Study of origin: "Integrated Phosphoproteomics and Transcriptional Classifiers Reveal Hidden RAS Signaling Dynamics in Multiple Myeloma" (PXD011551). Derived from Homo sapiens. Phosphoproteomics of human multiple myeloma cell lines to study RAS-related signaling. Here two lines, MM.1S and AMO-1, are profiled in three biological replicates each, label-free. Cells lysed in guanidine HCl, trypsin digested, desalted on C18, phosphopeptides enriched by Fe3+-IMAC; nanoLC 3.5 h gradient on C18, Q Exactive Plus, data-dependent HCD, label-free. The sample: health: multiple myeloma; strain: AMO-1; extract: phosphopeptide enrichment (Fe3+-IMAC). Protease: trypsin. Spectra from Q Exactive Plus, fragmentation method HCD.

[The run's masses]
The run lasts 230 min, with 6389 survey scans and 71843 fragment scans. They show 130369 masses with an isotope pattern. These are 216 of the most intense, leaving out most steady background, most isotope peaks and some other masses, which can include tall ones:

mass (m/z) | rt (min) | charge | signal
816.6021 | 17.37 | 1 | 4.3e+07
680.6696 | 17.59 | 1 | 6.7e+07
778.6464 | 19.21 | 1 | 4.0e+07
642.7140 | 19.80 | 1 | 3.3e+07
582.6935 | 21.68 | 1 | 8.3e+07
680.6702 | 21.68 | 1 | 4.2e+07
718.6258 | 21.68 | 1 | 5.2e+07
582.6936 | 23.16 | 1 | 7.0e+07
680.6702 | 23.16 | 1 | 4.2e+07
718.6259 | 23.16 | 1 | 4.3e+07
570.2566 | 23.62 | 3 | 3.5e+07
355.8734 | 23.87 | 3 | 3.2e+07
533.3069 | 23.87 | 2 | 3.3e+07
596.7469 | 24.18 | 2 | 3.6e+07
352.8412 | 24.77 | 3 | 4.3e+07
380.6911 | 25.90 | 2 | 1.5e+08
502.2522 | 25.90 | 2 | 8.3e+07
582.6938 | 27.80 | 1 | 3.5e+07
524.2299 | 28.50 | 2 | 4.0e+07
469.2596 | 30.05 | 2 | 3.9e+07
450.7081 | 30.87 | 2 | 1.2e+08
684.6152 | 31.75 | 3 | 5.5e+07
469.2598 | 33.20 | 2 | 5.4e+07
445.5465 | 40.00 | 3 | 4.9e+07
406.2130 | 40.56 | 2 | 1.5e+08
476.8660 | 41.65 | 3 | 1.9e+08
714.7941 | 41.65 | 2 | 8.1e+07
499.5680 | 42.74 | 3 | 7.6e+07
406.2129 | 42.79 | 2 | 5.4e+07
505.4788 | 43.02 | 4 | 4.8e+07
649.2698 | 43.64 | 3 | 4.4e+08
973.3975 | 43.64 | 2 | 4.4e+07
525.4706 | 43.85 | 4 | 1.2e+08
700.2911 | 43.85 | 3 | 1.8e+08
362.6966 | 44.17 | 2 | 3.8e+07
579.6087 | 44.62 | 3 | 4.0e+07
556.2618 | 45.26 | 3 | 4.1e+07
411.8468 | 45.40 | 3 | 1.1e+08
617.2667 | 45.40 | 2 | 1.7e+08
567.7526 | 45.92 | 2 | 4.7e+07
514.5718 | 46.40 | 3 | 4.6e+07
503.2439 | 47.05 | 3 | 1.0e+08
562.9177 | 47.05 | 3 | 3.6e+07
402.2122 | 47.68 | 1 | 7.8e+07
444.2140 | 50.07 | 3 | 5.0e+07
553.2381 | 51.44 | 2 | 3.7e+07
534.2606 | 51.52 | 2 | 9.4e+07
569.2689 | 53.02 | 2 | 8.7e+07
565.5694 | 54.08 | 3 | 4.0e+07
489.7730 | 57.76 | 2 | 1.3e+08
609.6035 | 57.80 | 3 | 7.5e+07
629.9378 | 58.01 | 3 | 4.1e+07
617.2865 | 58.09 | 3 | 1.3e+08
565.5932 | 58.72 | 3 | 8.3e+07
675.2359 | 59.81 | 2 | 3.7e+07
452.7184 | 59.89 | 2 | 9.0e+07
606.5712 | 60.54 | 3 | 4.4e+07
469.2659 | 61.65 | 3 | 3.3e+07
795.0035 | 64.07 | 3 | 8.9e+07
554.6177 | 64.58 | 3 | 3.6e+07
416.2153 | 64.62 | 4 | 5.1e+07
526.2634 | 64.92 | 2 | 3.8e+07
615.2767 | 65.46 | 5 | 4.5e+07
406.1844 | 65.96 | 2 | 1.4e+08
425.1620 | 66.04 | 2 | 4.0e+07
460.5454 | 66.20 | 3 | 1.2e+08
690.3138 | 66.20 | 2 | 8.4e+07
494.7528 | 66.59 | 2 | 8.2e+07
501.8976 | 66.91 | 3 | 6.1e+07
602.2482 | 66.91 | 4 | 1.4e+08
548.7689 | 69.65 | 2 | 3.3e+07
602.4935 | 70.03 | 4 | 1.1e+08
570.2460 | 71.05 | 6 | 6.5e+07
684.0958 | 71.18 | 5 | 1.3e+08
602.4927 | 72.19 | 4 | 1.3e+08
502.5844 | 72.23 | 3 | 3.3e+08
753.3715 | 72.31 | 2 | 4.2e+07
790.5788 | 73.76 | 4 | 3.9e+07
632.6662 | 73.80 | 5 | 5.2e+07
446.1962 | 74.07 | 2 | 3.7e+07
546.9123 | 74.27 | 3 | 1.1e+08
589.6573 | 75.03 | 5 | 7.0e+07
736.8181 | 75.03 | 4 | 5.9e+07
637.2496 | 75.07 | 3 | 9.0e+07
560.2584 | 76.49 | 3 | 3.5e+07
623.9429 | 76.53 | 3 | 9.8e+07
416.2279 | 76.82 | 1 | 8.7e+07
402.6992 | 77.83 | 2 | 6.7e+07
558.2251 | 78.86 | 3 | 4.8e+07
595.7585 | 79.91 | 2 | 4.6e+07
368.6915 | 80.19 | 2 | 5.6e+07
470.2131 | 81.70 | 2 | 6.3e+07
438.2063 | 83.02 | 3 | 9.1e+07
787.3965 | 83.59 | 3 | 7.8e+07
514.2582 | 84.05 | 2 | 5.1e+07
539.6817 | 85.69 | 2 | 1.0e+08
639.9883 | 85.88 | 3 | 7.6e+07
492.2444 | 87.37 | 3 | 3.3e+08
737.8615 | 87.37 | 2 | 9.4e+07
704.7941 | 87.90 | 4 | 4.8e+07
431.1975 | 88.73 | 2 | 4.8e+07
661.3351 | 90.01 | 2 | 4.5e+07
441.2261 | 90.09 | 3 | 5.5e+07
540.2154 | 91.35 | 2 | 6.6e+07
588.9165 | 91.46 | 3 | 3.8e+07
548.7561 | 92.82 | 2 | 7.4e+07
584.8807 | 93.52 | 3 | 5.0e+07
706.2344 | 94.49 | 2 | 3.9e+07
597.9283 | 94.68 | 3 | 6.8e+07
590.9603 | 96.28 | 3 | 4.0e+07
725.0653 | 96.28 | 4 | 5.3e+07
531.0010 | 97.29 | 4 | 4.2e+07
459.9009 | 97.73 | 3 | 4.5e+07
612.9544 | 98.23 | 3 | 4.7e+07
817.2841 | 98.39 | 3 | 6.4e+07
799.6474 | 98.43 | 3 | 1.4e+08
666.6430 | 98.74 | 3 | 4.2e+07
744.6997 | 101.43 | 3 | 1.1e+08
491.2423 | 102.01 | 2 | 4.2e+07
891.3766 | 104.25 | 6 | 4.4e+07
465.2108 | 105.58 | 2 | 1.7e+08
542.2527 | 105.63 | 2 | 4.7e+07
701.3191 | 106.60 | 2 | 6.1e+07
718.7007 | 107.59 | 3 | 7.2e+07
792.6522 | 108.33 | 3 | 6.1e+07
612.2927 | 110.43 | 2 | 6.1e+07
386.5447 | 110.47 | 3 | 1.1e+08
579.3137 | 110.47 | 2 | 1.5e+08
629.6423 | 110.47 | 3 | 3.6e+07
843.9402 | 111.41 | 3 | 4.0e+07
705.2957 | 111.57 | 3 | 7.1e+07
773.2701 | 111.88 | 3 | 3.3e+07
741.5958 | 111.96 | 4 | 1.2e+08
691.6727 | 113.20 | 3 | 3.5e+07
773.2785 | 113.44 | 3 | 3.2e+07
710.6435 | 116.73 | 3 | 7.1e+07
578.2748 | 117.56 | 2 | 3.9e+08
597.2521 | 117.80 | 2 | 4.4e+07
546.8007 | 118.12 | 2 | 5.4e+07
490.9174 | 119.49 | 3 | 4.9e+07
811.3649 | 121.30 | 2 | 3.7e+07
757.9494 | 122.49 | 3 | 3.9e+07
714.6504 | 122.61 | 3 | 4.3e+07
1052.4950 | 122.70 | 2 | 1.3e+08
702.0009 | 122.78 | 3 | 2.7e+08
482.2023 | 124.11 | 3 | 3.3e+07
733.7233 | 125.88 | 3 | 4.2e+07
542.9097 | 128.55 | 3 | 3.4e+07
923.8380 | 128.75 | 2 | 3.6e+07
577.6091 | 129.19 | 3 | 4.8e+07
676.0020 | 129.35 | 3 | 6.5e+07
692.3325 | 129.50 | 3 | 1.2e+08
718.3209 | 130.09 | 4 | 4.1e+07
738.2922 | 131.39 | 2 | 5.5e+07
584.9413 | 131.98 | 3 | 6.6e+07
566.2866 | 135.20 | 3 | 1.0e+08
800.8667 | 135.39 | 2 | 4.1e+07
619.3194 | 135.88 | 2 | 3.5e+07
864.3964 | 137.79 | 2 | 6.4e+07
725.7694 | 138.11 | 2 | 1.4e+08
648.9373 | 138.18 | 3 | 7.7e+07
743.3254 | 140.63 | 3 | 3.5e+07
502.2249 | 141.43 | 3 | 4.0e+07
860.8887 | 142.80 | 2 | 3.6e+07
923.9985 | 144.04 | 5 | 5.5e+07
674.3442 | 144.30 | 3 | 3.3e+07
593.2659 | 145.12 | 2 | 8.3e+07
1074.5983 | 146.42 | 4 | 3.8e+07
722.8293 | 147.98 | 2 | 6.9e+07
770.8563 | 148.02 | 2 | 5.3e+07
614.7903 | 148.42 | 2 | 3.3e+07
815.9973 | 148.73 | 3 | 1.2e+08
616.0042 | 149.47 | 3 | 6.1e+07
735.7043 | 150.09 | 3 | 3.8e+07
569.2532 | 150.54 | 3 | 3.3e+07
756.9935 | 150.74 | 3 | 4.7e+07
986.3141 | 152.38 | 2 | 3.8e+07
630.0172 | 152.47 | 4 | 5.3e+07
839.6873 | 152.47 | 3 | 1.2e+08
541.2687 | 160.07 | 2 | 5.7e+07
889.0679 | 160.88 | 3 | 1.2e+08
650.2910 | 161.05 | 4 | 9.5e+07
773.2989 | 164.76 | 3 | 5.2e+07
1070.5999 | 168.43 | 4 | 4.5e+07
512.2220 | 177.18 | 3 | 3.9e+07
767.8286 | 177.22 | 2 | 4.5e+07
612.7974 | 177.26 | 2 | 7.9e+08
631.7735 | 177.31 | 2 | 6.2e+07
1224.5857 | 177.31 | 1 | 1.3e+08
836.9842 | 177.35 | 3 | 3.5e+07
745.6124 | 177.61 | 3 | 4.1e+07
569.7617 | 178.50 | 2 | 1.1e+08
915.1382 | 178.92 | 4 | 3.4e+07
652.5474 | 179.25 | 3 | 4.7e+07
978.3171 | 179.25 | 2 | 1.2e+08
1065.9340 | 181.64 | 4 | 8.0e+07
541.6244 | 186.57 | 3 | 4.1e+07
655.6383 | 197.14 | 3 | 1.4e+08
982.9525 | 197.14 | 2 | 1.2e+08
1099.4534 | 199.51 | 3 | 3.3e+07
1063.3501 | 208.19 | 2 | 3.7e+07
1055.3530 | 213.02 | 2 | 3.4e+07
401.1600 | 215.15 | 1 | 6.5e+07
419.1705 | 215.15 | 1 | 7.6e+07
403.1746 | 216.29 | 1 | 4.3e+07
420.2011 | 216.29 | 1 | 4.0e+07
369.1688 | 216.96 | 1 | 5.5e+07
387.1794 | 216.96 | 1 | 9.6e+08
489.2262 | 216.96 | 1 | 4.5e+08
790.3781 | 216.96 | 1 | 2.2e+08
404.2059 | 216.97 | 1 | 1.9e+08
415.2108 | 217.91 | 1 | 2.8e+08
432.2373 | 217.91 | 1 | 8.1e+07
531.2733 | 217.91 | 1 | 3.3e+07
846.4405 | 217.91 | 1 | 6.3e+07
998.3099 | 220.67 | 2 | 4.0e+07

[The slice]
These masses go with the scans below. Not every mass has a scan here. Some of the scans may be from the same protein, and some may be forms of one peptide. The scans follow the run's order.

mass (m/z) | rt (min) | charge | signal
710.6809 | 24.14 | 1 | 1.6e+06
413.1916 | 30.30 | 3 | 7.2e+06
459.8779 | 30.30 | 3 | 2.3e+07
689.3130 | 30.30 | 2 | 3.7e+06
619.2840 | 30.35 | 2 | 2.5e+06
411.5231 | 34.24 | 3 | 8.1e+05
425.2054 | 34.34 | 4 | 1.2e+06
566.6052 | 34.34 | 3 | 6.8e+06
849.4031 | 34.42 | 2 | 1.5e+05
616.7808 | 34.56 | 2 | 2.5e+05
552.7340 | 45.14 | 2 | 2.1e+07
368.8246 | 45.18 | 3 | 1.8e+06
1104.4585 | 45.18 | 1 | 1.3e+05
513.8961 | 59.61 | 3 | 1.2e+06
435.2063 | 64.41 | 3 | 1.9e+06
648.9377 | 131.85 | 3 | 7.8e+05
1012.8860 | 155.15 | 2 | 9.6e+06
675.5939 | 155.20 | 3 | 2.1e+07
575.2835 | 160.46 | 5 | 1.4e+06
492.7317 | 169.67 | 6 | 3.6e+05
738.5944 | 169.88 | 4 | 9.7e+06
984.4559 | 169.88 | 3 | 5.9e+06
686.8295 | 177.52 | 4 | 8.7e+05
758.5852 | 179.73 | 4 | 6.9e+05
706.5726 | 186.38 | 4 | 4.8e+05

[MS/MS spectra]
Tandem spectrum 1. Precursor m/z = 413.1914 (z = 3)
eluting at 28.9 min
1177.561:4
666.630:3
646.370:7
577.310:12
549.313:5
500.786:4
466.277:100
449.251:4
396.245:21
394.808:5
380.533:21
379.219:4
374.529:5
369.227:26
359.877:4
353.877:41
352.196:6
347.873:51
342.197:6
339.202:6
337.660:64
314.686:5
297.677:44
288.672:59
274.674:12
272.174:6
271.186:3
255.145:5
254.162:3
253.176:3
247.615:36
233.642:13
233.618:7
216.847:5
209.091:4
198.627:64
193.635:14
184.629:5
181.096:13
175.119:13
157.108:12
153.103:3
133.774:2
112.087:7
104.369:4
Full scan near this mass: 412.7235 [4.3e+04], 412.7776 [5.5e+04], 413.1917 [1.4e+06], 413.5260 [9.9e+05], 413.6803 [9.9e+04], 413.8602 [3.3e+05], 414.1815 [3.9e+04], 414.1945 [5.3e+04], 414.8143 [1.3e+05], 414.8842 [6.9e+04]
Identified fragments: y1 +R at 175.119, y2 +P at 272.174, y3 +P at 369.227, y4 +P at 466.277, y4++ at 233.642, b2++ +RR at 157.108, b3++ +T[Phospho] at 247.615, y2-H2O at 254.162, y2-NH3 at 255.145, y3-NH3 at 352.196, y4-NH3 at 449.251, y5-H3PO4 at 549.313, y6-H3PO4 at 646.370, b3-H3PO4 at 396.245, b3-H3PO4++ at 198.627, b5-H3PO4++ at 337.660, prec-H3PO4+++ at 380.533, Imm-R-NH3 at 112.087
Putative IDs:
  RRT[Phospho]PT[Phospho]PPPR (prob. 0.99)
Source protein: Serine/arginine repetitive matrix protein 1 (SRRM1, Q8IYB3)

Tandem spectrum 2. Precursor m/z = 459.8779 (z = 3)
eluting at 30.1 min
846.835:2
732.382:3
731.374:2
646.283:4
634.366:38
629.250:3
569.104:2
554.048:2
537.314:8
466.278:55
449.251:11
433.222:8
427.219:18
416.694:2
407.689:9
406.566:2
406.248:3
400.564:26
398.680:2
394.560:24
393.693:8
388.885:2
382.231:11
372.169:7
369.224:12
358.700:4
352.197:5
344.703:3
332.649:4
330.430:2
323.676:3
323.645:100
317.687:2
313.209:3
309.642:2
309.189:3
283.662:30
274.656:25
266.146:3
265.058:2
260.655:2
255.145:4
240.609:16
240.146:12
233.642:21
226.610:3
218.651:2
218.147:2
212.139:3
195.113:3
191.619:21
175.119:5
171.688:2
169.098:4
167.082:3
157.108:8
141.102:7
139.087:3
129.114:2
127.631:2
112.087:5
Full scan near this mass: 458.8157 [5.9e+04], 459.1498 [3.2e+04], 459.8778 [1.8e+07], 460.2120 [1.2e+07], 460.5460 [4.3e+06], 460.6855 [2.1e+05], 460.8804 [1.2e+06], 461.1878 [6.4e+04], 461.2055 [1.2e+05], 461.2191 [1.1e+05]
Identified fragments: y1 +R at 175.119, y3 +PP at 369.224, y4 +P at 466.278, y4++ at 233.642, y5 +A at 537.314, y6 +P at 634.366, y6++ at 317.687, b2 +RR at 313.209, b2++ at 157.108, b3++ +S[Phospho] at 240.609, y2-NH3 at 255.145, y3-NH3 at 352.197, y4-NH3 at 449.251, b3-H3PO4 at 382.231, b3-H3PO4++ at 191.619, b4-H3PO4++ at 240.146, b5-H3PO4 at 646.283, b5-H3PO4++ at 323.645, b6-H3PO4++ at 372.169, b7-H3PO4++ at 407.689, a1 at 129.114, prec-H3PO4+++ at 427.219, internal PA-CO at 141.102, internal PA at 169.098, internal PP at 195.113, internal S[Phospho]P at 265.058, Imm-R-NH3 at 112.087
Putative IDs:
  RRS[Phospho]PS[Phospho]PAPPPR (prob. 0.99)
Source protein: Serine/arginine repetitive matrix protein 1 (SRRM1, Q8IYB3)

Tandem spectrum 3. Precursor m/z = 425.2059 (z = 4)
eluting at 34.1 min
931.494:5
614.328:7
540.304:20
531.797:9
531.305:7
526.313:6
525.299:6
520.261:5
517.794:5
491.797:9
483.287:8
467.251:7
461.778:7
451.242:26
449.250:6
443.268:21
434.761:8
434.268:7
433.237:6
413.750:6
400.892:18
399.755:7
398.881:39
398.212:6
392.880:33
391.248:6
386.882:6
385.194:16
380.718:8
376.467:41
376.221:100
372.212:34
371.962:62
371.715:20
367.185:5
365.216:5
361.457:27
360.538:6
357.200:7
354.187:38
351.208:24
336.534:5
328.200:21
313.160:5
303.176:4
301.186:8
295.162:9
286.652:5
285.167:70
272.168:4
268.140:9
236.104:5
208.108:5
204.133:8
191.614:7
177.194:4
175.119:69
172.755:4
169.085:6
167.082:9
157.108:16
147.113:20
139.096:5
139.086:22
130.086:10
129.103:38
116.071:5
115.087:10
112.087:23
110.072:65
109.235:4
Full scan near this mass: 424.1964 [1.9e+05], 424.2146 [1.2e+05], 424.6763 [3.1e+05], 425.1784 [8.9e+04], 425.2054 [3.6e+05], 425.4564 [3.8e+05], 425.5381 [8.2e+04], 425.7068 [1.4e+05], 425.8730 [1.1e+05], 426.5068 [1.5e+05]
Identified fragments: y1 +R at 175.119, y6++ at 399.755, y7++ +S at 443.268, y8++ +P at 491.797, y8+++ at 328.200, b2 +RQ at 285.167, y1-H2O at 157.108, y7-H2O++ at 434.268, y7-NH3++ at 434.761, y8-NH3++ at 483.287, y9-H3PO4++ at 526.313, b2-NH3 at 268.140, b3-H3PO4 at 354.187, b4-H3PO4 at 451.242, Imm-R-NH3 at 112.087
Putative IDs:
  RQS[Phospho]PS[Phospho]PSTRPIRR (prob. 0.95)
Source protein: Serine/arginine repetitive matrix protein 1 (SRRM1, Q8IYB3)

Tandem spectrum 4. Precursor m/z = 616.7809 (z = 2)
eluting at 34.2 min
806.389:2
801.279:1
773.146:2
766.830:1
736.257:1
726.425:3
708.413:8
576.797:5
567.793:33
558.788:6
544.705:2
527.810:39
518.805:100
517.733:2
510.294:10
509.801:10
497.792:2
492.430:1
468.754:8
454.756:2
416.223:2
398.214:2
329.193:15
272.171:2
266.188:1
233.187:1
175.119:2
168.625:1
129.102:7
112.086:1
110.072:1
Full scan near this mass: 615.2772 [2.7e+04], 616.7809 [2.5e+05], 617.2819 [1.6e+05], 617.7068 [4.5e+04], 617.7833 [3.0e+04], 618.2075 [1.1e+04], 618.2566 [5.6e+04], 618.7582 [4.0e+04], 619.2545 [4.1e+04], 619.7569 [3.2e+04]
Identified fragments: y1 +R at 175.119, y3 +PG at 329.193, y4-H3PO4 at 398.214, b7-H3PO4 at 806.389, prec-H3PO4++ at 567.793, Imm-R-NH3 at 112.086
Putative IDs:
  KS[Phospho]RVSVS[Phospho]PGR (prob. 0.50)
  KSRVS[Phospho]VS[Phospho]PGR (prob. 0.25)
  KS[Phospho]RVS[Phospho]VSPGR (prob. 0.15)
Same sequence; the site is what is uncertain.
Source protein: Serine/arginine repetitive matrix protein 1 (SRRM1, Q8IYB3)

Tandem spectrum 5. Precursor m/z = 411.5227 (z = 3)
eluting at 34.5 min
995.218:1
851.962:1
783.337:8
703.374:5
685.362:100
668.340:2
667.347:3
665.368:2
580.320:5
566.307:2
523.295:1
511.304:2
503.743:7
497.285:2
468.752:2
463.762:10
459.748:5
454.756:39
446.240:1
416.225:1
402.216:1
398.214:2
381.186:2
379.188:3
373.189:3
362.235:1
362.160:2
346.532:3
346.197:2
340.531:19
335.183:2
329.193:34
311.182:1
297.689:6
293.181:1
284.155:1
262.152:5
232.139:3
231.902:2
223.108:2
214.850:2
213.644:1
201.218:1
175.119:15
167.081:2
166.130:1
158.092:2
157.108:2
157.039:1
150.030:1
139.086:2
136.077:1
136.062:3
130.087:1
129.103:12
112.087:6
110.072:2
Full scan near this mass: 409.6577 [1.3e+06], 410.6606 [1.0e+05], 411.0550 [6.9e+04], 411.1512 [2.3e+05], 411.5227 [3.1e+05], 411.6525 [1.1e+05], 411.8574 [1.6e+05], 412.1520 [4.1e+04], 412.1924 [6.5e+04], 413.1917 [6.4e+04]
Identified fragments: y1 +R at 175.119, y2 +G at 232.139, y3 +P at 329.193, y1-H2O at 157.108, y1-NH3 at 158.092, y3-H2O at 311.182, y4-H3PO4 at 398.214, y5-H3PO4 at 497.285, y9-H3PO4++ at 503.743, Imm-R-NH3 at 112.087
Putative IDs:
  KSRVS[Phospho]VS[Phospho]PGR (prob. 0.40)
  KS[Phospho]RVSVS[Phospho]PGR (prob. 0.35)
  KS[Phospho]RVS[Phospho]VSPGR (prob. 0.25)
Same sequence; the site is what is uncertain.
Source protein: Serine/arginine repetitive matrix protein 1 (SRRM1, Q8IYB3)

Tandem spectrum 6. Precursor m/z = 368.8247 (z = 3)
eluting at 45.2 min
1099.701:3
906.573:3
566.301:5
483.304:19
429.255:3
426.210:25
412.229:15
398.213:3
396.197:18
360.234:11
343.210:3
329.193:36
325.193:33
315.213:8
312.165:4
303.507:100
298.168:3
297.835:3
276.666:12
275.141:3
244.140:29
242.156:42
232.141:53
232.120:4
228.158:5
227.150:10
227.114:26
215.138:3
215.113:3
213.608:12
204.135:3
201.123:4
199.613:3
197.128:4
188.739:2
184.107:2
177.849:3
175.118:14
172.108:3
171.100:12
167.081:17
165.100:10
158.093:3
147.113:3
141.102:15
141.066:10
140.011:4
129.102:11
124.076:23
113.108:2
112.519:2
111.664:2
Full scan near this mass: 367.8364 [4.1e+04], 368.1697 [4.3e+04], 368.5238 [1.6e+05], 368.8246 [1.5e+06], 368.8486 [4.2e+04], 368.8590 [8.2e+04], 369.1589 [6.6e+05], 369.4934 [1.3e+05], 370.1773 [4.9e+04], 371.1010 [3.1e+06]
Identified fragments: y1 +R at 175.118, y2 +G at 232.141, y3 +P at 329.193, y3++ at 165.100, b2 +SR at 244.140, b3 +V at 343.210, b3++ at 172.108, y1-NH3 at 158.093, y2-NH3 at 215.113, y3-NH3 at 312.165, y4-H3PO4 at 398.213, y4-H3PO4++ at 199.613, b2-NH3 at 227.114, b4-H3PO4 at 412.229, a3 at 315.213
Putative IDs:
  SRVS[Phospho]VS[Phospho]PGR (prob. 0.99)
Source protein: Serine/arginine repetitive matrix protein 1 (SRRM1, Q8IYB3)

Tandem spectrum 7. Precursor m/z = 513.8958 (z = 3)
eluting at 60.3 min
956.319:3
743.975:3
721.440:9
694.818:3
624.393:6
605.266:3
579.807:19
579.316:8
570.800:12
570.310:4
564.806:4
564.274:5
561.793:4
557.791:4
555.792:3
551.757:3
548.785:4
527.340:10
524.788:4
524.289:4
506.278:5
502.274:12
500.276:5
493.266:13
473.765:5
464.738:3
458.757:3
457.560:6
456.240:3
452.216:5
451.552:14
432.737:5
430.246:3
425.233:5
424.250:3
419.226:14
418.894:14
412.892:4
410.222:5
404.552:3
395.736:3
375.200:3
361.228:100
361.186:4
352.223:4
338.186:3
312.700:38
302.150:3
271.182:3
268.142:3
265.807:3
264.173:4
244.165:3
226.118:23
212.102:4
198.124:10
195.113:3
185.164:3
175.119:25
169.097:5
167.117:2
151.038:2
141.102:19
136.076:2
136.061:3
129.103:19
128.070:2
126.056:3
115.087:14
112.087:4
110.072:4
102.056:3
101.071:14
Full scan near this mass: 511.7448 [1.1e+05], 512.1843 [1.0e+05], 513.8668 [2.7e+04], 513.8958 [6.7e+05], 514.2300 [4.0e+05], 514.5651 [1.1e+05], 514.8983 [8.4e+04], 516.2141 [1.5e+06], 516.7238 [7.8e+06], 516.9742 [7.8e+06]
Identified fragments: y1 +R at 175.119, y4 +PVR at 527.340, y4++ at 264.173, y5 +P at 624.393, y5++ at 312.700, y6 +P at 721.440, y6++ at 361.228, b2 +AP at 169.097, y7-H3PO4++ at 395.736, a2 at 141.102, Imm-Q at 101.071, Imm-R-NH3 at 112.087
Putative IDs:
  APQT[Phospho]SSS[Phospho]PPPVRR (prob. 0.45)
  APQTS[Phospho]SS[Phospho]PPPVRR (prob. 0.30)
  APQTSS[Phospho]S[Phospho]PPPVRR (prob. 0.10)
Same sequence; the site is what is uncertain.
Source protein: Serine/arginine repetitive matrix protein 1 (SRRM1, Q8IYB3)

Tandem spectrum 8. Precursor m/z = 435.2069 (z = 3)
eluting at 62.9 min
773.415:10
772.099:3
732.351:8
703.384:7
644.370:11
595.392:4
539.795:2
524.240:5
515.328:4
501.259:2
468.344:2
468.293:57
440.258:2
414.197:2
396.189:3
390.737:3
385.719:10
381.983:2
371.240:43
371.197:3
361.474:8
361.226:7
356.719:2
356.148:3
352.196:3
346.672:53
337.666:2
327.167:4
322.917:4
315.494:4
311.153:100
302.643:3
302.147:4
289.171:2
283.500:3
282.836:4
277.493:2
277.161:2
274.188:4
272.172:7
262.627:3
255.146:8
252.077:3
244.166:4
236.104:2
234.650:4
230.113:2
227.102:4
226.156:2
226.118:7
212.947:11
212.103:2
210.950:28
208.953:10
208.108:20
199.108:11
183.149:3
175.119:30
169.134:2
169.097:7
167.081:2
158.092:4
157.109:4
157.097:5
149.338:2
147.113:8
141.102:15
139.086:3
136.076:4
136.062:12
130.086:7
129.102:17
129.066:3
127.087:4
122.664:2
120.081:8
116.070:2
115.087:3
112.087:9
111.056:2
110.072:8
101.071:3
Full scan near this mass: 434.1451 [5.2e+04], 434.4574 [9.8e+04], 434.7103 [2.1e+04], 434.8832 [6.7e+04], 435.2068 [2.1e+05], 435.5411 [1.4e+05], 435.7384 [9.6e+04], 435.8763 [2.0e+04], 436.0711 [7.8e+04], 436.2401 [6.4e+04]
Identified fragments: y1 +R at 175.119, y2 +V at 274.188, y3 +P at 371.240, y4 +P at 468.293, y4++ at 234.650, y6 +S[Phospho]P at 732.351, b2 +AP at 169.097, y1-H2O at 157.109, y1-NH3 at 158.092, a2 at 141.102, internal PQT at 327.167, internal PQTS at 414.197, Imm-Q at 101.071, Imm-R-NH3 at 112.087
Putative IDs:
  APQTSSS[Phospho]PPPVR (prob. 0.65)
  APQTS[Phospho]SSPPPVR (prob. 0.15)
  APQTSS[Phospho]SPPPVR (prob. 0.10)
  APQT[Phospho]SSSPPPVR (prob. 0.05)
Same sequence; the site is what is uncertain.
Source protein: Serine/arginine repetitive matrix protein 1 (SRRM1, Q8IYB3)

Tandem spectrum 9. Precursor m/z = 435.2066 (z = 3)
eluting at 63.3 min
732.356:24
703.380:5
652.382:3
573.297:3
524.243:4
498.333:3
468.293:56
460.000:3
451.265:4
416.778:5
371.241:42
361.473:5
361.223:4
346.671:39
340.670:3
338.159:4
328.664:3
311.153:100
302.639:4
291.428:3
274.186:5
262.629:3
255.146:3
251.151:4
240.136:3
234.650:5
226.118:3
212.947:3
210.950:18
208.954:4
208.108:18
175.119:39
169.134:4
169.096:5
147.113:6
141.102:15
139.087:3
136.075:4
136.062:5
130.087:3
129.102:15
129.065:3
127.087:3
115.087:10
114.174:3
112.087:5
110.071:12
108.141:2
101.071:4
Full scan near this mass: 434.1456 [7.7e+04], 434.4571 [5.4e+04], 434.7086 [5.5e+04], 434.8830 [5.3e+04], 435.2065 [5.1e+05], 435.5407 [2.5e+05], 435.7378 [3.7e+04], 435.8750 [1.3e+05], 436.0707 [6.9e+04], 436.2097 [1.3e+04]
Identified fragments: y1 +R at 175.119, y2 +V at 274.186, y3 +P at 371.241, y4 +P at 468.293, y4++ at 234.650, y6 +SP at 652.382, b2 +AP at 169.096, y4-NH3 at 451.265, a2 at 141.102, Imm-Q at 101.071, Imm-R-NH3 at 112.087
Putative IDs:
  APQTS[Phospho]SSPPPVR (prob. 0.30)
  APQTSS[Phospho]SPPPVR (prob. 0.30)
  APQTSSS[Phospho]PPPVR (prob. 0.20)
  APQT[Phospho]SSSPPPVR (prob. 0.15)
Same sequence; the site is what is uncertain.
Source protein: Serine/arginine repetitive matrix protein 1 (SRRM1, Q8IYB3)

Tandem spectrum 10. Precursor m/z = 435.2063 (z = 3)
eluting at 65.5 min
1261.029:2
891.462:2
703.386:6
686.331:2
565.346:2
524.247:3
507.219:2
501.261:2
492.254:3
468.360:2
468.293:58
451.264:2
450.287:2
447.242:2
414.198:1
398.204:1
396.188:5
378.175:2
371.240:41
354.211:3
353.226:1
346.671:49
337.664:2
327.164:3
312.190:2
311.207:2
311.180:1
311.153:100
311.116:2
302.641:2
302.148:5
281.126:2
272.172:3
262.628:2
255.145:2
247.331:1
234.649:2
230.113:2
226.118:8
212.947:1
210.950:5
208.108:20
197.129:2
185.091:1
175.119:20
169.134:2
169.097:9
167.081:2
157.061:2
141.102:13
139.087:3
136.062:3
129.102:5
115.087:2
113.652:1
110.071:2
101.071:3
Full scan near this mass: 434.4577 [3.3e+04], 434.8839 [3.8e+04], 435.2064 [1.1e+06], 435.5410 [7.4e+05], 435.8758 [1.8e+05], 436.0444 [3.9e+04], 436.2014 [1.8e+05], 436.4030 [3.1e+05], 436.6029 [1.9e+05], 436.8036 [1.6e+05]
Identified fragments: y1 +R at 175.119, y3 +PV at 371.240, y4 +P at 468.293, y4++ at 234.649, y5 +P at 565.346, b2 +AP at 169.097, b4 +QT at 398.204, y3-NH3 at 354.211, y4-NH3 at 451.264, a2 at 141.102, internal PQT at 327.164, internal PQTS at 414.198, Imm-Q at 101.071
Putative IDs:
  APQTSSS[Phospho]PPPVR (prob. 0.45)
  APQTSS[Phospho]SPPPVR (prob. 0.30)
  APQTS[Phospho]SSPPPVR (prob. 0.25)
Same sequence; the site is what is uncertain.
Source protein: Serine/arginine repetitive matrix protein 1 (SRRM1, Q8IYB3)

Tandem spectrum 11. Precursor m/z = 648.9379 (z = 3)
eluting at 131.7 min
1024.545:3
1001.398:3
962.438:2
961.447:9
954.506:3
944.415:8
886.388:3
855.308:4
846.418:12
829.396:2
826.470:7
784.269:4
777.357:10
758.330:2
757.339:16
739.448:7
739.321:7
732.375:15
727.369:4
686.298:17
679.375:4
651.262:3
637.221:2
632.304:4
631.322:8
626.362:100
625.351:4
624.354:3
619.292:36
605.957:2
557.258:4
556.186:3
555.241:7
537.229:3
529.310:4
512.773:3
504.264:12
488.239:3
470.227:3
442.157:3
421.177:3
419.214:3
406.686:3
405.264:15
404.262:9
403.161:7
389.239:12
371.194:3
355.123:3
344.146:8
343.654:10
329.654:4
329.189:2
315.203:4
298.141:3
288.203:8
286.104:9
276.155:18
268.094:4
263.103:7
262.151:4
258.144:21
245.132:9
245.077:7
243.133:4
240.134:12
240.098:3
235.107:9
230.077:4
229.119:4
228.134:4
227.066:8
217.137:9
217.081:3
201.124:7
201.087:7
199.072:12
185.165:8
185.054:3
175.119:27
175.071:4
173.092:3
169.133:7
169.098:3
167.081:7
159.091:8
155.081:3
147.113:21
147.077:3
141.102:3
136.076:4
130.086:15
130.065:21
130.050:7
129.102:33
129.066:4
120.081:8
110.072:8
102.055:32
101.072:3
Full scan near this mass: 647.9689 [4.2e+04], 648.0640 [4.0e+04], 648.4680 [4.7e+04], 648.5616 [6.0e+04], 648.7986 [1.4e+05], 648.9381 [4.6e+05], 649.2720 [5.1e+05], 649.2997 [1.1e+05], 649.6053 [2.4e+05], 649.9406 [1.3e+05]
Identified fragments: y1 +K at 147.113, y2 +E at 276.155, y3 +L at 389.239, y4 +D at 504.264, y5 +D at 619.292, y6 +L at 732.375, y7 +N at 846.418, y8 +D at 961.447, b2 +KE at 258.144, b4 +TE at 488.239, b6 +S[Phospho]E at 784.269, b7 +A at 855.308, y1-H2O at 129.102, y1-NH3 at 130.086, y7-NH3 at 829.396, y8-NH3 at 944.415, y9-NH3++ at 537.229, b2-H2O at 240.134, b4-H2O at 470.227, b5-H3PO4 at 557.258, b5-H2O at 637.221, b6-H3PO4 at 686.298, b6-H3PO4++ at 343.654, b7-H3PO4 at 757.339, b8-H3PO4 at 886.388, b9-H3PO4 at 1001.398, internal LDD at 344.146, Imm-E at 102.055
Putative IDs:
  KETES[Phospho]EAEDNLDDLEK (prob. 0.70)
  KET[Phospho]ESEAEDNLDDLEK (prob. 0.30)
Same sequence; the site is what is uncertain.
Source protein: Serine/arginine repetitive matrix protein 1 (SRRM1, Q8IYB3)

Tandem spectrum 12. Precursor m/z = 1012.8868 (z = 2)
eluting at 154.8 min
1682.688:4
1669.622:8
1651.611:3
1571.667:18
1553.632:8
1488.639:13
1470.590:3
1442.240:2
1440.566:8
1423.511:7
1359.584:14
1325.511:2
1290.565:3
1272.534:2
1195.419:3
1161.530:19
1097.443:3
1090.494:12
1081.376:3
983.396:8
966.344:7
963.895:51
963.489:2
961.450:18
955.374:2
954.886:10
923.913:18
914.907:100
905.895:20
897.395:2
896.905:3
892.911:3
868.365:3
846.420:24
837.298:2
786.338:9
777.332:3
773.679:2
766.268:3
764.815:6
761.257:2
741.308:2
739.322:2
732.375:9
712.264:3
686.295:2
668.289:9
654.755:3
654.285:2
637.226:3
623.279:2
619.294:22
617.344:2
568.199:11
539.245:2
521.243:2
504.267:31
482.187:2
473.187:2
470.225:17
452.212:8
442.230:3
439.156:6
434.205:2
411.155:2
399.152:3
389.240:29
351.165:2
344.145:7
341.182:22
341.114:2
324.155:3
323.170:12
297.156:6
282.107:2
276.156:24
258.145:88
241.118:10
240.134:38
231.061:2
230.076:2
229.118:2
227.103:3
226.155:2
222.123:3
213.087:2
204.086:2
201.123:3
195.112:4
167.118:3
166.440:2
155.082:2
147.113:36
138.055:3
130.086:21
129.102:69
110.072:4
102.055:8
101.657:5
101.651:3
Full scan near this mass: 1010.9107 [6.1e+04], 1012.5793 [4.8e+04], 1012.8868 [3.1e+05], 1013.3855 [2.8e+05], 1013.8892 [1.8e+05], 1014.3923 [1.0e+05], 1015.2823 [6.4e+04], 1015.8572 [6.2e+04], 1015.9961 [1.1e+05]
Identified fragments: y1 +K at 147.113, y2 +E at 276.156, y3 +L at 389.240, y4 +D at 504.267, y5 +D at 619.294, y6 +L at 732.375, y7 +N at 846.420, y8 +D at 961.450, y9 +E at 1090.494, y10 +A at 1161.530, y11 +E at 1290.565, b2 +KE at 258.145, b3 +T[Phospho] at 439.156, b4 +E at 568.199, b12++ at 761.257, y1-H2O at 129.102, y1-NH3 at 130.086, y12-H3PO4 at 1359.584, y13-H3PO4 at 1488.639, b2-H2O at 240.134, b2-NH3 at 241.118, b3-H3PO4 at 341.182, b4-H3PO4 at 470.225, b5-H3PO4 at 637.226, b6-H3PO4 at 766.268, b7-H3PO4 at 837.298, b8-H3PO4 at 966.344, b9-H3PO4 at 1081.376, b10-H3PO4 at 1195.419, b11-H3PO4++ at 654.755, b12-H3PO4++ at 712.264, prec-H3PO4++ at 963.895, internal LD-CO at 201.123, internal LD at 229.118, internal DN at 230.076, internal DD at 231.061, internal LDD at 344.145, internal DDLE at 473.187, Imm-E at 102.055
Putative IDs:
  KET[Phospho]ES[Phospho]EAEDNLDDLEK (prob. 0.99)
Source protein: Serine/arginine repetitive matrix protein 1 (SRRM1, Q8IYB3)

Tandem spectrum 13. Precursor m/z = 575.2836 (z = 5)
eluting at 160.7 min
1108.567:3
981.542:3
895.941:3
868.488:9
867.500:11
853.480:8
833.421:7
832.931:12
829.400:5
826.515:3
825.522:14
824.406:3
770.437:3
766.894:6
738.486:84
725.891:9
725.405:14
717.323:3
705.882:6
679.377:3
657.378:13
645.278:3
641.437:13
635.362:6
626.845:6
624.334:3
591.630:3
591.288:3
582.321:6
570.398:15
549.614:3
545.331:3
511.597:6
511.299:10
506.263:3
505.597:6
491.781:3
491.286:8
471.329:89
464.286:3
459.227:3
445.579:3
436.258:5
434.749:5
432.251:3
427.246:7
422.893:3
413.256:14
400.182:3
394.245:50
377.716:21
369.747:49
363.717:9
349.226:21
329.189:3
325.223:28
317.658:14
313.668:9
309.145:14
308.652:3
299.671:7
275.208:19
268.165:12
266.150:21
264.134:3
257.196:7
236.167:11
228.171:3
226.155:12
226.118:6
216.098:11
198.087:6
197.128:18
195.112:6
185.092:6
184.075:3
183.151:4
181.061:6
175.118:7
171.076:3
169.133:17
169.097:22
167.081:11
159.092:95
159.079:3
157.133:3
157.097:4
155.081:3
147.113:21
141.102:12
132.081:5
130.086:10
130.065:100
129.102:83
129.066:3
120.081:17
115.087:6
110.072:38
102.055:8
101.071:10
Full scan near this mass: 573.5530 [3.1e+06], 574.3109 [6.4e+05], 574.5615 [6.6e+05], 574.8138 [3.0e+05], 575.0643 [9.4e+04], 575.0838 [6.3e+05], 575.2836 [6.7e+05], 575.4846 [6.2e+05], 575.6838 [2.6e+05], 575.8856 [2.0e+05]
Identified fragments: y1 +K at 147.113, y2 +K at 275.208, y4 +PV at 471.329, y4++ at 236.167, y5 +V at 570.398, y6 +A at 641.437, y7 +P at 738.486, y7++ at 369.747, y8 +S at 825.522, b2 +KP at 226.155, b4 +PA at 394.245, y1-H2O at 129.102, y1-NH3 at 130.086, y2-H2O at 257.196, b7-H3PO4 at 657.378, b7-H3PO4++ at 329.189, b8-H3PO4++ at 377.716, b9-H3PO4++ at 427.246, internal PA-CO at 141.102, internal PS-CO at 157.097, internal PS-H2O at 167.081, internal PA at 169.097, internal PV-CO at 169.133, internal PS at 185.092, internal PP at 195.112, internal PV at 197.128, internal QS-H2O at 198.087, internal QS at 216.098, internal VK at 228.171, internal PPA at 266.150, internal PAV at 268.165, internal PVK at 325.223, internal PSTN at 400.182, internal PAVPV at 464.286, Imm-Q at 101.071, Imm-W at 159.092
Putative IDs:
  KPPAPPS[Phospho]PVQSQS[Phospho]PSTNWSPAVPVKK isolated at M+1 (prob. 0.75)
  KPPAPPS[Phospho]PVQS[Phospho]QSPSTNWSPAVPVKK isolated at M+1 (prob. 0.15)
Same sequence; the site is what is uncertain.
Source protein: Serine/arginine repetitive matrix protein 1 (SRRM1, Q8IYB3)

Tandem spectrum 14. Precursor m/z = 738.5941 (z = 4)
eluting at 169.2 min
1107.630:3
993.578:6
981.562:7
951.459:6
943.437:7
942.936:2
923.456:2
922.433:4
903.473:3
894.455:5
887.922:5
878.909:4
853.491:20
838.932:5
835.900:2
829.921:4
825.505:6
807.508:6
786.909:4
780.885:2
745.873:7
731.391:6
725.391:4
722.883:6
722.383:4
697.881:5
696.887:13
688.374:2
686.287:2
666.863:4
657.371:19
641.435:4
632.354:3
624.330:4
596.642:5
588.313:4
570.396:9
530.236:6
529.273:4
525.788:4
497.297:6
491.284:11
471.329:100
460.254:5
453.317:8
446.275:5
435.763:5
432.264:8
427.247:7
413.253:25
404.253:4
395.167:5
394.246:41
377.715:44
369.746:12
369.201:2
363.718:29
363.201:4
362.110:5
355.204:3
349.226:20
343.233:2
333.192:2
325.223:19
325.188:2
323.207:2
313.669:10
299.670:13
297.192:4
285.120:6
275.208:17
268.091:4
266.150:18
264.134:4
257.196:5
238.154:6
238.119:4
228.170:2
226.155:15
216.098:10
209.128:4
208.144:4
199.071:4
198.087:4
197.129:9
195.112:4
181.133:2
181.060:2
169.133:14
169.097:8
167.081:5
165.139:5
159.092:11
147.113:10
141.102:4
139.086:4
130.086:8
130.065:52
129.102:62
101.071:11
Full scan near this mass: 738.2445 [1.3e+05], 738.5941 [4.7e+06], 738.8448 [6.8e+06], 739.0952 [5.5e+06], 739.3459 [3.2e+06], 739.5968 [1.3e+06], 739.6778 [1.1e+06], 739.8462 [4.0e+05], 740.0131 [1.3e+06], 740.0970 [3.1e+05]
Identified fragments: y1 +K at 147.113, y2 +K at 275.208, y4 +PV at 471.329, y5 +V at 570.396, y6 +A at 641.435, y7++ +P at 369.746, y13++ at 745.873, b2 +KP at 226.155, b3 +P at 323.207, b4 +A at 394.246, y1-H2O at 129.102, y1-NH3 at 130.086, y2-H2O at 257.196, y4-H2O at 453.317, y8-H3PO4 at 807.508, y8-H3PO4++ at 404.253, y9-H3PO4 at 993.578, y9-H3PO4++ at 497.297, y10-H3PO4 at 1107.630, y13-H3PO4++ at 696.887, y16-H3PO4++ at 887.922, b2-H2O at 208.144, b2-NH3 at 209.128, b7-H3PO4 at 657.371, b8-H3PO4++ at 377.715, b9-H3PO4 at 853.491, b9-H3PO4++ at 427.247, b10-H3PO4++ at 491.284, internal PA-CO at 141.102, internal PA at 169.097, internal PV-CO at 169.133, internal PP at 195.112, internal PV at 197.129, internal QS-H2O at 198.087, internal QS at 216.098, internal VK at 228.170, internal PPA at 266.150, internal PVQ at 325.188, internal PVK at 325.223, internal PPS[Phospho] at 362.110, internal PPAP at 363.201, internal PPAPP at 460.254, internal PPS[Phospho]PVQ at 686.287, Imm-Q at 101.071, Imm-W at 159.092
Putative IDs:
  KPPAPPS[Phospho]PVQSQS[Phospho]PSTNWS[Phospho]PAVPVKK (prob. 0.85)
  KPPAPPS[Phospho]PVQS[Phospho]QSPSTNWS[Phospho]PAVPVKK (prob. 0.10)
Same sequence; the site is what is uncertain.
Source protein: Serine/arginine repetitive matrix protein 1 (SRRM1, Q8IYB3)

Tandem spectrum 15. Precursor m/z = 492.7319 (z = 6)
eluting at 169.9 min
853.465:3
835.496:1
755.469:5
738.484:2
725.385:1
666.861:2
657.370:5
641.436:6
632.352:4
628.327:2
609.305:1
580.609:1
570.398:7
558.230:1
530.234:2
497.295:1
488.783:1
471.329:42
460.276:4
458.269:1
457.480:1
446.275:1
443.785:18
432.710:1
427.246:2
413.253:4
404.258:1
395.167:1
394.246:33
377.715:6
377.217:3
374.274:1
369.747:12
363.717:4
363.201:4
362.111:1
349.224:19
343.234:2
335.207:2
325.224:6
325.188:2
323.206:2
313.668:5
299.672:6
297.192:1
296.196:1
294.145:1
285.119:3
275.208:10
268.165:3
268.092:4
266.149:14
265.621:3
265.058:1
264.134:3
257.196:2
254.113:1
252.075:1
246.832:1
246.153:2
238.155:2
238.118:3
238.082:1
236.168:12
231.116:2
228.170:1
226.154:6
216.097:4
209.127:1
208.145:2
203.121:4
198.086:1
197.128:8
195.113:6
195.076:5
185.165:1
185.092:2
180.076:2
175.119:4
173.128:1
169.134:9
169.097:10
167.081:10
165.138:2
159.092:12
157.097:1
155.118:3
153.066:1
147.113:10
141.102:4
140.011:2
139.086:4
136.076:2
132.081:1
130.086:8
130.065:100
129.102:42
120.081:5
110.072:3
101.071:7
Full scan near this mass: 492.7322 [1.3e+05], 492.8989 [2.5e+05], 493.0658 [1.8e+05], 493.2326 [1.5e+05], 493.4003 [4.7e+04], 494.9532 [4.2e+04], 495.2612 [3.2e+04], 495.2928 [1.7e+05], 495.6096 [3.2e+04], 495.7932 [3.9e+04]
Same neutral mass as scan 14, at another charge. Shared peaks include that scan's b3, b4, y1, y2, y4, y5, y6 and y7++.
Identified fragments: y1 +K at 147.113, y2 +K at 275.208, y3 +V at 374.274, y4 +P at 471.329, y4++ at 236.168, y5 +V at 570.398, y6 +A at 641.436, y7 +P at 738.484, y7++ at 369.747, y7+++ at 246.832, b2 +KP at 226.154, b3 +P at 323.206, b4 +A at 394.246, b5++ +P at 246.153, y1-H2O at 129.102, y1-NH3 at 130.086, y2-H2O at 257.196, y8-H3PO4++ at 404.258, y9-H3PO4++ at 497.295, b2-H2O at 208.145, b2-NH3 at 209.127, b4-NH3 at 377.217, b7-H3PO4 at 657.370, b8-H3PO4++ at 377.715, b9-H3PO4++ at 427.246, internal PPA at 266.149, internal PAV at 268.165, internal VPV at 296.196, internal PVQ at 325.188, internal PVK at 325.224, internal PPS[Phospho] at 362.111, internal PPAP at 363.201, internal PPS[Phospho]PV at 558.230, Imm-Q at 101.071, Imm-W at 159.092
Putative IDs:
  KPPAPPS[Phospho]PVQSQS[Phospho]PSTNWS[Phospho]PAVPVKK (prob. 0.60)
  KPPAPPS[Phospho]PVQS[Phospho]QSPSTNWS[Phospho]PAVPVKK (prob. 0.15)
  KPPAPPS[Phospho]PVQSQSPS[Phospho]TNWS[Phospho]PAVPVKK (prob. 0.10)
  KPPAPPS[Phospho]PVQSQSPST[Phospho]NWS[Phospho]PAVPVKK (prob. 0.05)
Same sequence; the site is what is uncertain.
Source protein: Serine/arginine repetitive matrix protein 1 (SRRM1, Q8IYB3)

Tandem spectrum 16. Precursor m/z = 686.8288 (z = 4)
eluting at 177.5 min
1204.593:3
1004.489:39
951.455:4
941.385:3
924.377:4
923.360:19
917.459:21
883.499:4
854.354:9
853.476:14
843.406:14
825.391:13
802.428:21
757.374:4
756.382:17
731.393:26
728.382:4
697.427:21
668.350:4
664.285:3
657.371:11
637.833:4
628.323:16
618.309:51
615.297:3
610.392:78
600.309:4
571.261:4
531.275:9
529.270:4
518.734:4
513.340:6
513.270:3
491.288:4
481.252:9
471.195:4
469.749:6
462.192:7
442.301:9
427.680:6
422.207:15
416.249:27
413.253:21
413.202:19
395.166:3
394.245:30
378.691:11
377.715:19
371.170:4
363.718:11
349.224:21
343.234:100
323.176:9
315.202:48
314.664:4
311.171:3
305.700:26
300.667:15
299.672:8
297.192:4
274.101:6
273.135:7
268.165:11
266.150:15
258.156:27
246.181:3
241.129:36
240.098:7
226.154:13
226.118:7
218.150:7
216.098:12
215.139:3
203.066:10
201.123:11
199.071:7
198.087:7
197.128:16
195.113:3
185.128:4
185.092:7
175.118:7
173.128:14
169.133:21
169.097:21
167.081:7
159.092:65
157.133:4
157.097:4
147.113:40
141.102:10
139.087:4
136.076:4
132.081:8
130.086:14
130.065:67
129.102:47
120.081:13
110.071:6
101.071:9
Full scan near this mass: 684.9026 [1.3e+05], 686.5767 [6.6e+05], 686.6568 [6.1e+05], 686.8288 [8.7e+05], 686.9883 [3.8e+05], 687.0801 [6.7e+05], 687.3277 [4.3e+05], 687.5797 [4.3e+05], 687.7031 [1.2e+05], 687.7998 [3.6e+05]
Identified fragments: y1 +K at 147.113, y2 +V at 246.181, y3 +P at 343.234, y4 +V at 442.301, y5 +A at 513.340, y6 +P at 610.392, y6++ at 305.700, y7 +S at 697.427, y8 +W at 883.499, b2 +KP at 226.154, b4 +PA at 394.245, y1-H2O at 129.102, y1-NH3 at 130.086, b7-H3PO4 at 657.371, b8-H3PO4++ at 377.715, internal PPA at 266.150, internal PAV at 268.165, internal WSP at 371.170, Imm-Q at 101.071, Imm-W at 159.092
Putative IDs:
  KPPAPPS[Phospho]PVQSQS[Phospho]PSTNWSPAVPVK isolated at M+1 (prob. 0.55)
  KPPAPPS[Phospho]PVQS[Phospho]QSPSTNWSPAVPVK isolated at M+1 (prob. 0.20)
  KPPAPPS[Phospho]PVQSQSPS[Phospho]TNWSPAVPVK isolated at M+1 (prob. 0.15)
  KPPAPPS[Phospho]PVQSQSPST[Phospho]NWSPAVPVK isolated at M+1 (prob. 0.05)
Same sequence; the site is what is uncertain.
Source protein: Serine/arginine repetitive matrix protein 1 (SRRM1, Q8IYB3)

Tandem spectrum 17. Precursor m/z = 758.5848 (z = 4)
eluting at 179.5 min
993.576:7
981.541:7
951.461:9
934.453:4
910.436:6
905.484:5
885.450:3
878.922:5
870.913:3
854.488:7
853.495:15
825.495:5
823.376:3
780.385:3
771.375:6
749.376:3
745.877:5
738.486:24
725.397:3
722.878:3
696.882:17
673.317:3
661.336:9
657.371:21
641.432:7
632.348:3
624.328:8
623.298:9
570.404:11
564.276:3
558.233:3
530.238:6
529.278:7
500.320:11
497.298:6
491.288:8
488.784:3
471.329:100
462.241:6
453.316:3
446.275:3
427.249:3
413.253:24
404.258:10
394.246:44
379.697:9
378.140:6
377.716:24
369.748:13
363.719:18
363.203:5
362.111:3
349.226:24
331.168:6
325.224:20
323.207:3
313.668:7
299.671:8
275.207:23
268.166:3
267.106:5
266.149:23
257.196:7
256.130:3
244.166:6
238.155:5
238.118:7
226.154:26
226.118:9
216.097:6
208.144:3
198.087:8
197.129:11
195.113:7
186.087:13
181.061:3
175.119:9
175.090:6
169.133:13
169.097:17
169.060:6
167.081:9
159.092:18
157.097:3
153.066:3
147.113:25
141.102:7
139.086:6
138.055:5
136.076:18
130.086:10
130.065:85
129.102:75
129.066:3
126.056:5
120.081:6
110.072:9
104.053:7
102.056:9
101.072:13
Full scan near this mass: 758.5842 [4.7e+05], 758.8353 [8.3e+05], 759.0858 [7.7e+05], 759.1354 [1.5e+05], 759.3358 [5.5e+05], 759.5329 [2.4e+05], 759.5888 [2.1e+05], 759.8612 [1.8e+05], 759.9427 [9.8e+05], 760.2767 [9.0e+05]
Relative to scan 14, this peptide measures about 79.96 Da heavier. Shared peaks include scan 14's b3, b4, y1, y2, y4, y6, y7++ and y13++.
Identified fragments: y1 +K at 147.113, y2 +K at 275.207, y4 +PV at 471.329, y6 +AV at 641.432, y7 +P at 738.486, y7++ at 369.748, y8 +S[Phospho] at 905.484, y13++ at 745.877, b2 +KP at 226.154, b3 +P at 323.207, b4 +A at 394.246, b9 at 951.461, y1-H2O at 129.102, y1-NH3 at 130.086, y2-H2O at 257.196, y4-H2O at 453.316, y8-H3PO4++ at 404.258, y9-H3PO4 at 993.576, y9-H3PO4++ at 497.298, y13-H3PO4++ at 696.882, y14-H3PO4++ at 780.385, b2-H2O at 208.144, b7-H3PO4 at 657.371, b8-H3PO4++ at 377.716, b9-H3PO4 at 853.495, b9-H3PO4++ at 427.249, b10-H3PO4 at 981.541, internal PPA at 266.149, internal PAV at 268.166, internal PVK at 325.224, internal PPS[Phospho] at 362.111, internal PPAP at 363.203, internal PPS[Phospho]PV at 558.233, Imm-Q at 101.072, Imm-W at 159.092
Putative IDs:
  KPPAPPS[Phospho]PVQS[Phospho]QS[Phospho]PSTNWS[Phospho]PAVPVKK (prob. 0.95)
Source protein: Serine/arginine repetitive matrix protein 1 (SRRM1, Q8IYB3)

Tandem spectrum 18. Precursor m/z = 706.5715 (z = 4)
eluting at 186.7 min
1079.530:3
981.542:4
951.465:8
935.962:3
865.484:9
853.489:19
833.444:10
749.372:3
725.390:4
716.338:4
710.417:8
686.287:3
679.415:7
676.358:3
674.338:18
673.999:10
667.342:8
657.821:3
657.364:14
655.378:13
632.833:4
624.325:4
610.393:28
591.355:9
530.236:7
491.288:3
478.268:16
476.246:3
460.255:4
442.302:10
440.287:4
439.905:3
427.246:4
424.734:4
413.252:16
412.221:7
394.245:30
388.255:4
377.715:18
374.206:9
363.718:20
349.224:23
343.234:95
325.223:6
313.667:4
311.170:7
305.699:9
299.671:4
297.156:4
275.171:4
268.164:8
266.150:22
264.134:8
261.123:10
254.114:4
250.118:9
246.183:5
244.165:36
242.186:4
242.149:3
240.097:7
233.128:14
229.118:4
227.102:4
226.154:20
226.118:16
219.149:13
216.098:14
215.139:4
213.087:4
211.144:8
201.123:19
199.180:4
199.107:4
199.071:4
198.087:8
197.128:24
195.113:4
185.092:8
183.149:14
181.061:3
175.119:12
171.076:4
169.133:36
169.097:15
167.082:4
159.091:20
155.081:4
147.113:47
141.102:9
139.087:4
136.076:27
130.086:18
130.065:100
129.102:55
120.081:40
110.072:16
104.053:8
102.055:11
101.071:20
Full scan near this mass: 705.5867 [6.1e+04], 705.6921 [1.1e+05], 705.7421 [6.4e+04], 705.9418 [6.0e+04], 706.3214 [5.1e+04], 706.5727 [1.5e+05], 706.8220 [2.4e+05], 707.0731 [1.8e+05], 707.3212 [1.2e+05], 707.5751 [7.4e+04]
Relative to scan 14, this peptide measures about 128.09 Da lighter. Recurring here: scan 14's b2, b4 and y1. Shifted by that mass, divided by the ion's charge: that scan's y4 to 343.234 (y3 here), y5 to 442.302 (y4 here), y7++ to 305.699 (y6++ here).
Identified fragments: y1 +K at 147.113, y2 +V at 246.183, y3 +P at 343.234, y4 +V at 442.302, y6 +PA at 610.393, y6++ at 305.699, b2 +KP at 226.154, b4 +PA at 394.245, b9 at 951.465, b10 +Q at 1079.530, y1-H2O at 129.102, y1-NH3 at 130.086, y3-H2O at 325.223, y7-H3PO4 at 679.415, y8-H3PO4 at 865.484, y12-H3PO4++ at 632.833, y13-H3PO4++ at 716.338, b7-H3PO4 at 657.364, b8-H3PO4++ at 377.715, b9-H3PO4 at 853.489, b9-H3PO4++ at 427.246, b10-H3PO4 at 981.542, internal PPA at 266.150, internal PAV at 268.164, internal PVQS at 412.221, internal PPAPP at 460.255, internal PPS[Phospho]PVQ at 686.287, Imm-Q at 101.071, Imm-W at 159.091
Putative IDs:
  KPPAPPS[Phospho]PVQSQS[Phospho]PSTNWS[Phospho]PAVPVK (prob. 0.65)
  KPPAPPS[Phospho]PVQSQS[Phospho]PS[Phospho]TNWSPAVPVK (prob. 0.10)
  KPPAPPS[Phospho]PVQSQS[Phospho]PST[Phospho]NWSPAVPVK (prob. 0.05)
  KPPAPPS[Phospho]PVQSQSPS[Phospho]TNWS[Phospho]PAVPVK (prob. 0.05)
Same sequence; the site is what is uncertain.
Source protein: Serine/arginine repetitive matrix protein 1 (SRRM1, Q8IYB3)

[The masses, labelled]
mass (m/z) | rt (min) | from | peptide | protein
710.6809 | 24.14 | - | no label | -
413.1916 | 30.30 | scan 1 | RRT[Phospho]PT[Phospho]PPPR | SRRM1
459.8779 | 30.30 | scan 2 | RRS[Phospho]PS[Phospho]PAPPPR | SRRM1
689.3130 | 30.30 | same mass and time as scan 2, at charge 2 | RRS[Phospho]PS[Phospho]PAPPPR | SRRM1
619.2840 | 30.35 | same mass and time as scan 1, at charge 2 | RRT[Phospho]PT[Phospho]PPPR | SRRM1
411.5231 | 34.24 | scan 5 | KSRVS[Phospho]VS[Phospho]PGR (site uncertain) | SRRM1
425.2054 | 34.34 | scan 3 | RQS[Phospho]PS[Phospho]PSTRPIRR | SRRM1
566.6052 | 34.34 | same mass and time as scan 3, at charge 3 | RQS[Phospho]PS[Phospho]PSTRPIRR | SRRM1
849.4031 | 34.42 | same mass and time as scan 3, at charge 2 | RQS[Phospho]PS[Phospho]PSTRPIRR | SRRM1
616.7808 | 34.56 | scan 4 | KS[Phospho]RVSVS[Phospho]PGR (site uncertain) | SRRM1
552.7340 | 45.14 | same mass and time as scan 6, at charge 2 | SRVS[Phospho]VS[Phospho]PGR | SRRM1
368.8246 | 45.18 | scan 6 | SRVS[Phospho]VS[Phospho]PGR | SRRM1
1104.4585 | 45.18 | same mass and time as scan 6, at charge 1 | SRVS[Phospho]VS[Phospho]PGR | SRRM1
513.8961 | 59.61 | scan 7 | APQT[Phospho]SSS[Phospho]PPPVRR (site uncertain) | SRRM1
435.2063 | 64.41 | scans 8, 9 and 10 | APQTSSS[Phospho]PPPVR (site uncertain) | SRRM1
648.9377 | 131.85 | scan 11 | KETES[Phospho]EAEDNLDDLEK (site uncertain) | SRRM1
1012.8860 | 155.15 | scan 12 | KET[Phospho]ES[Phospho]EAEDNLDDLEK | SRRM1
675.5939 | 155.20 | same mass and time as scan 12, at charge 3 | KET[Phospho]ES[Phospho]EAEDNLDDLEK | SRRM1
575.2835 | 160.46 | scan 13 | KPPAPPS[Phospho]PVQSQS[Phospho]PSTNWSPAVPVKK isolated at M+1 (site uncertain) | SRRM1
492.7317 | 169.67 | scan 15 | KPPAPPS[Phospho]PVQSQS[Phospho]PSTNWS[Phospho]PAVPVKK (site uncertain) | SRRM1
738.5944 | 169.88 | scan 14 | KPPAPPS[Phospho]PVQSQS[Phospho]PSTNWS[Phospho]PAVPVKK (site uncertain) | SRRM1
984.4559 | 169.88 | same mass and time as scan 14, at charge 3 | KPPAPPS[Phospho]PVQSQS[Phospho]PSTNWS[Phospho]PAVPVKK (site uncertain) | SRRM1
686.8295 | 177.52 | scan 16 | KPPAPPS[Phospho]PVQSQS[Phospho]PSTNWSPAVPVK isolated at M+1 (site uncertain) | SRRM1
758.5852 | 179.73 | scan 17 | KPPAPPS[Phospho]PVQS[Phospho]QS[Phospho]PSTNWS[Phospho]PAVPVKK | SRRM1
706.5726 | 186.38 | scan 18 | KPPAPPS[Phospho]PVQSQS[Phospho]PSTNWS[Phospho]PAVPVK (site uncertain) | SRRM1

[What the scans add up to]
- Scans 1, 2, 3, 4, 5, 6, 7, 8, 9, 10, 11, 12, 13, 14, 15, 16, 17 and 18: 10 peptides of Serine/arginine repetitive matrix protein 1 (SRRM1, Q8IYB3). These scans cover residues 425-434, 558-568, 570-578, 690-702, 711-723, 763-788 and 870-885 of its 904 residues.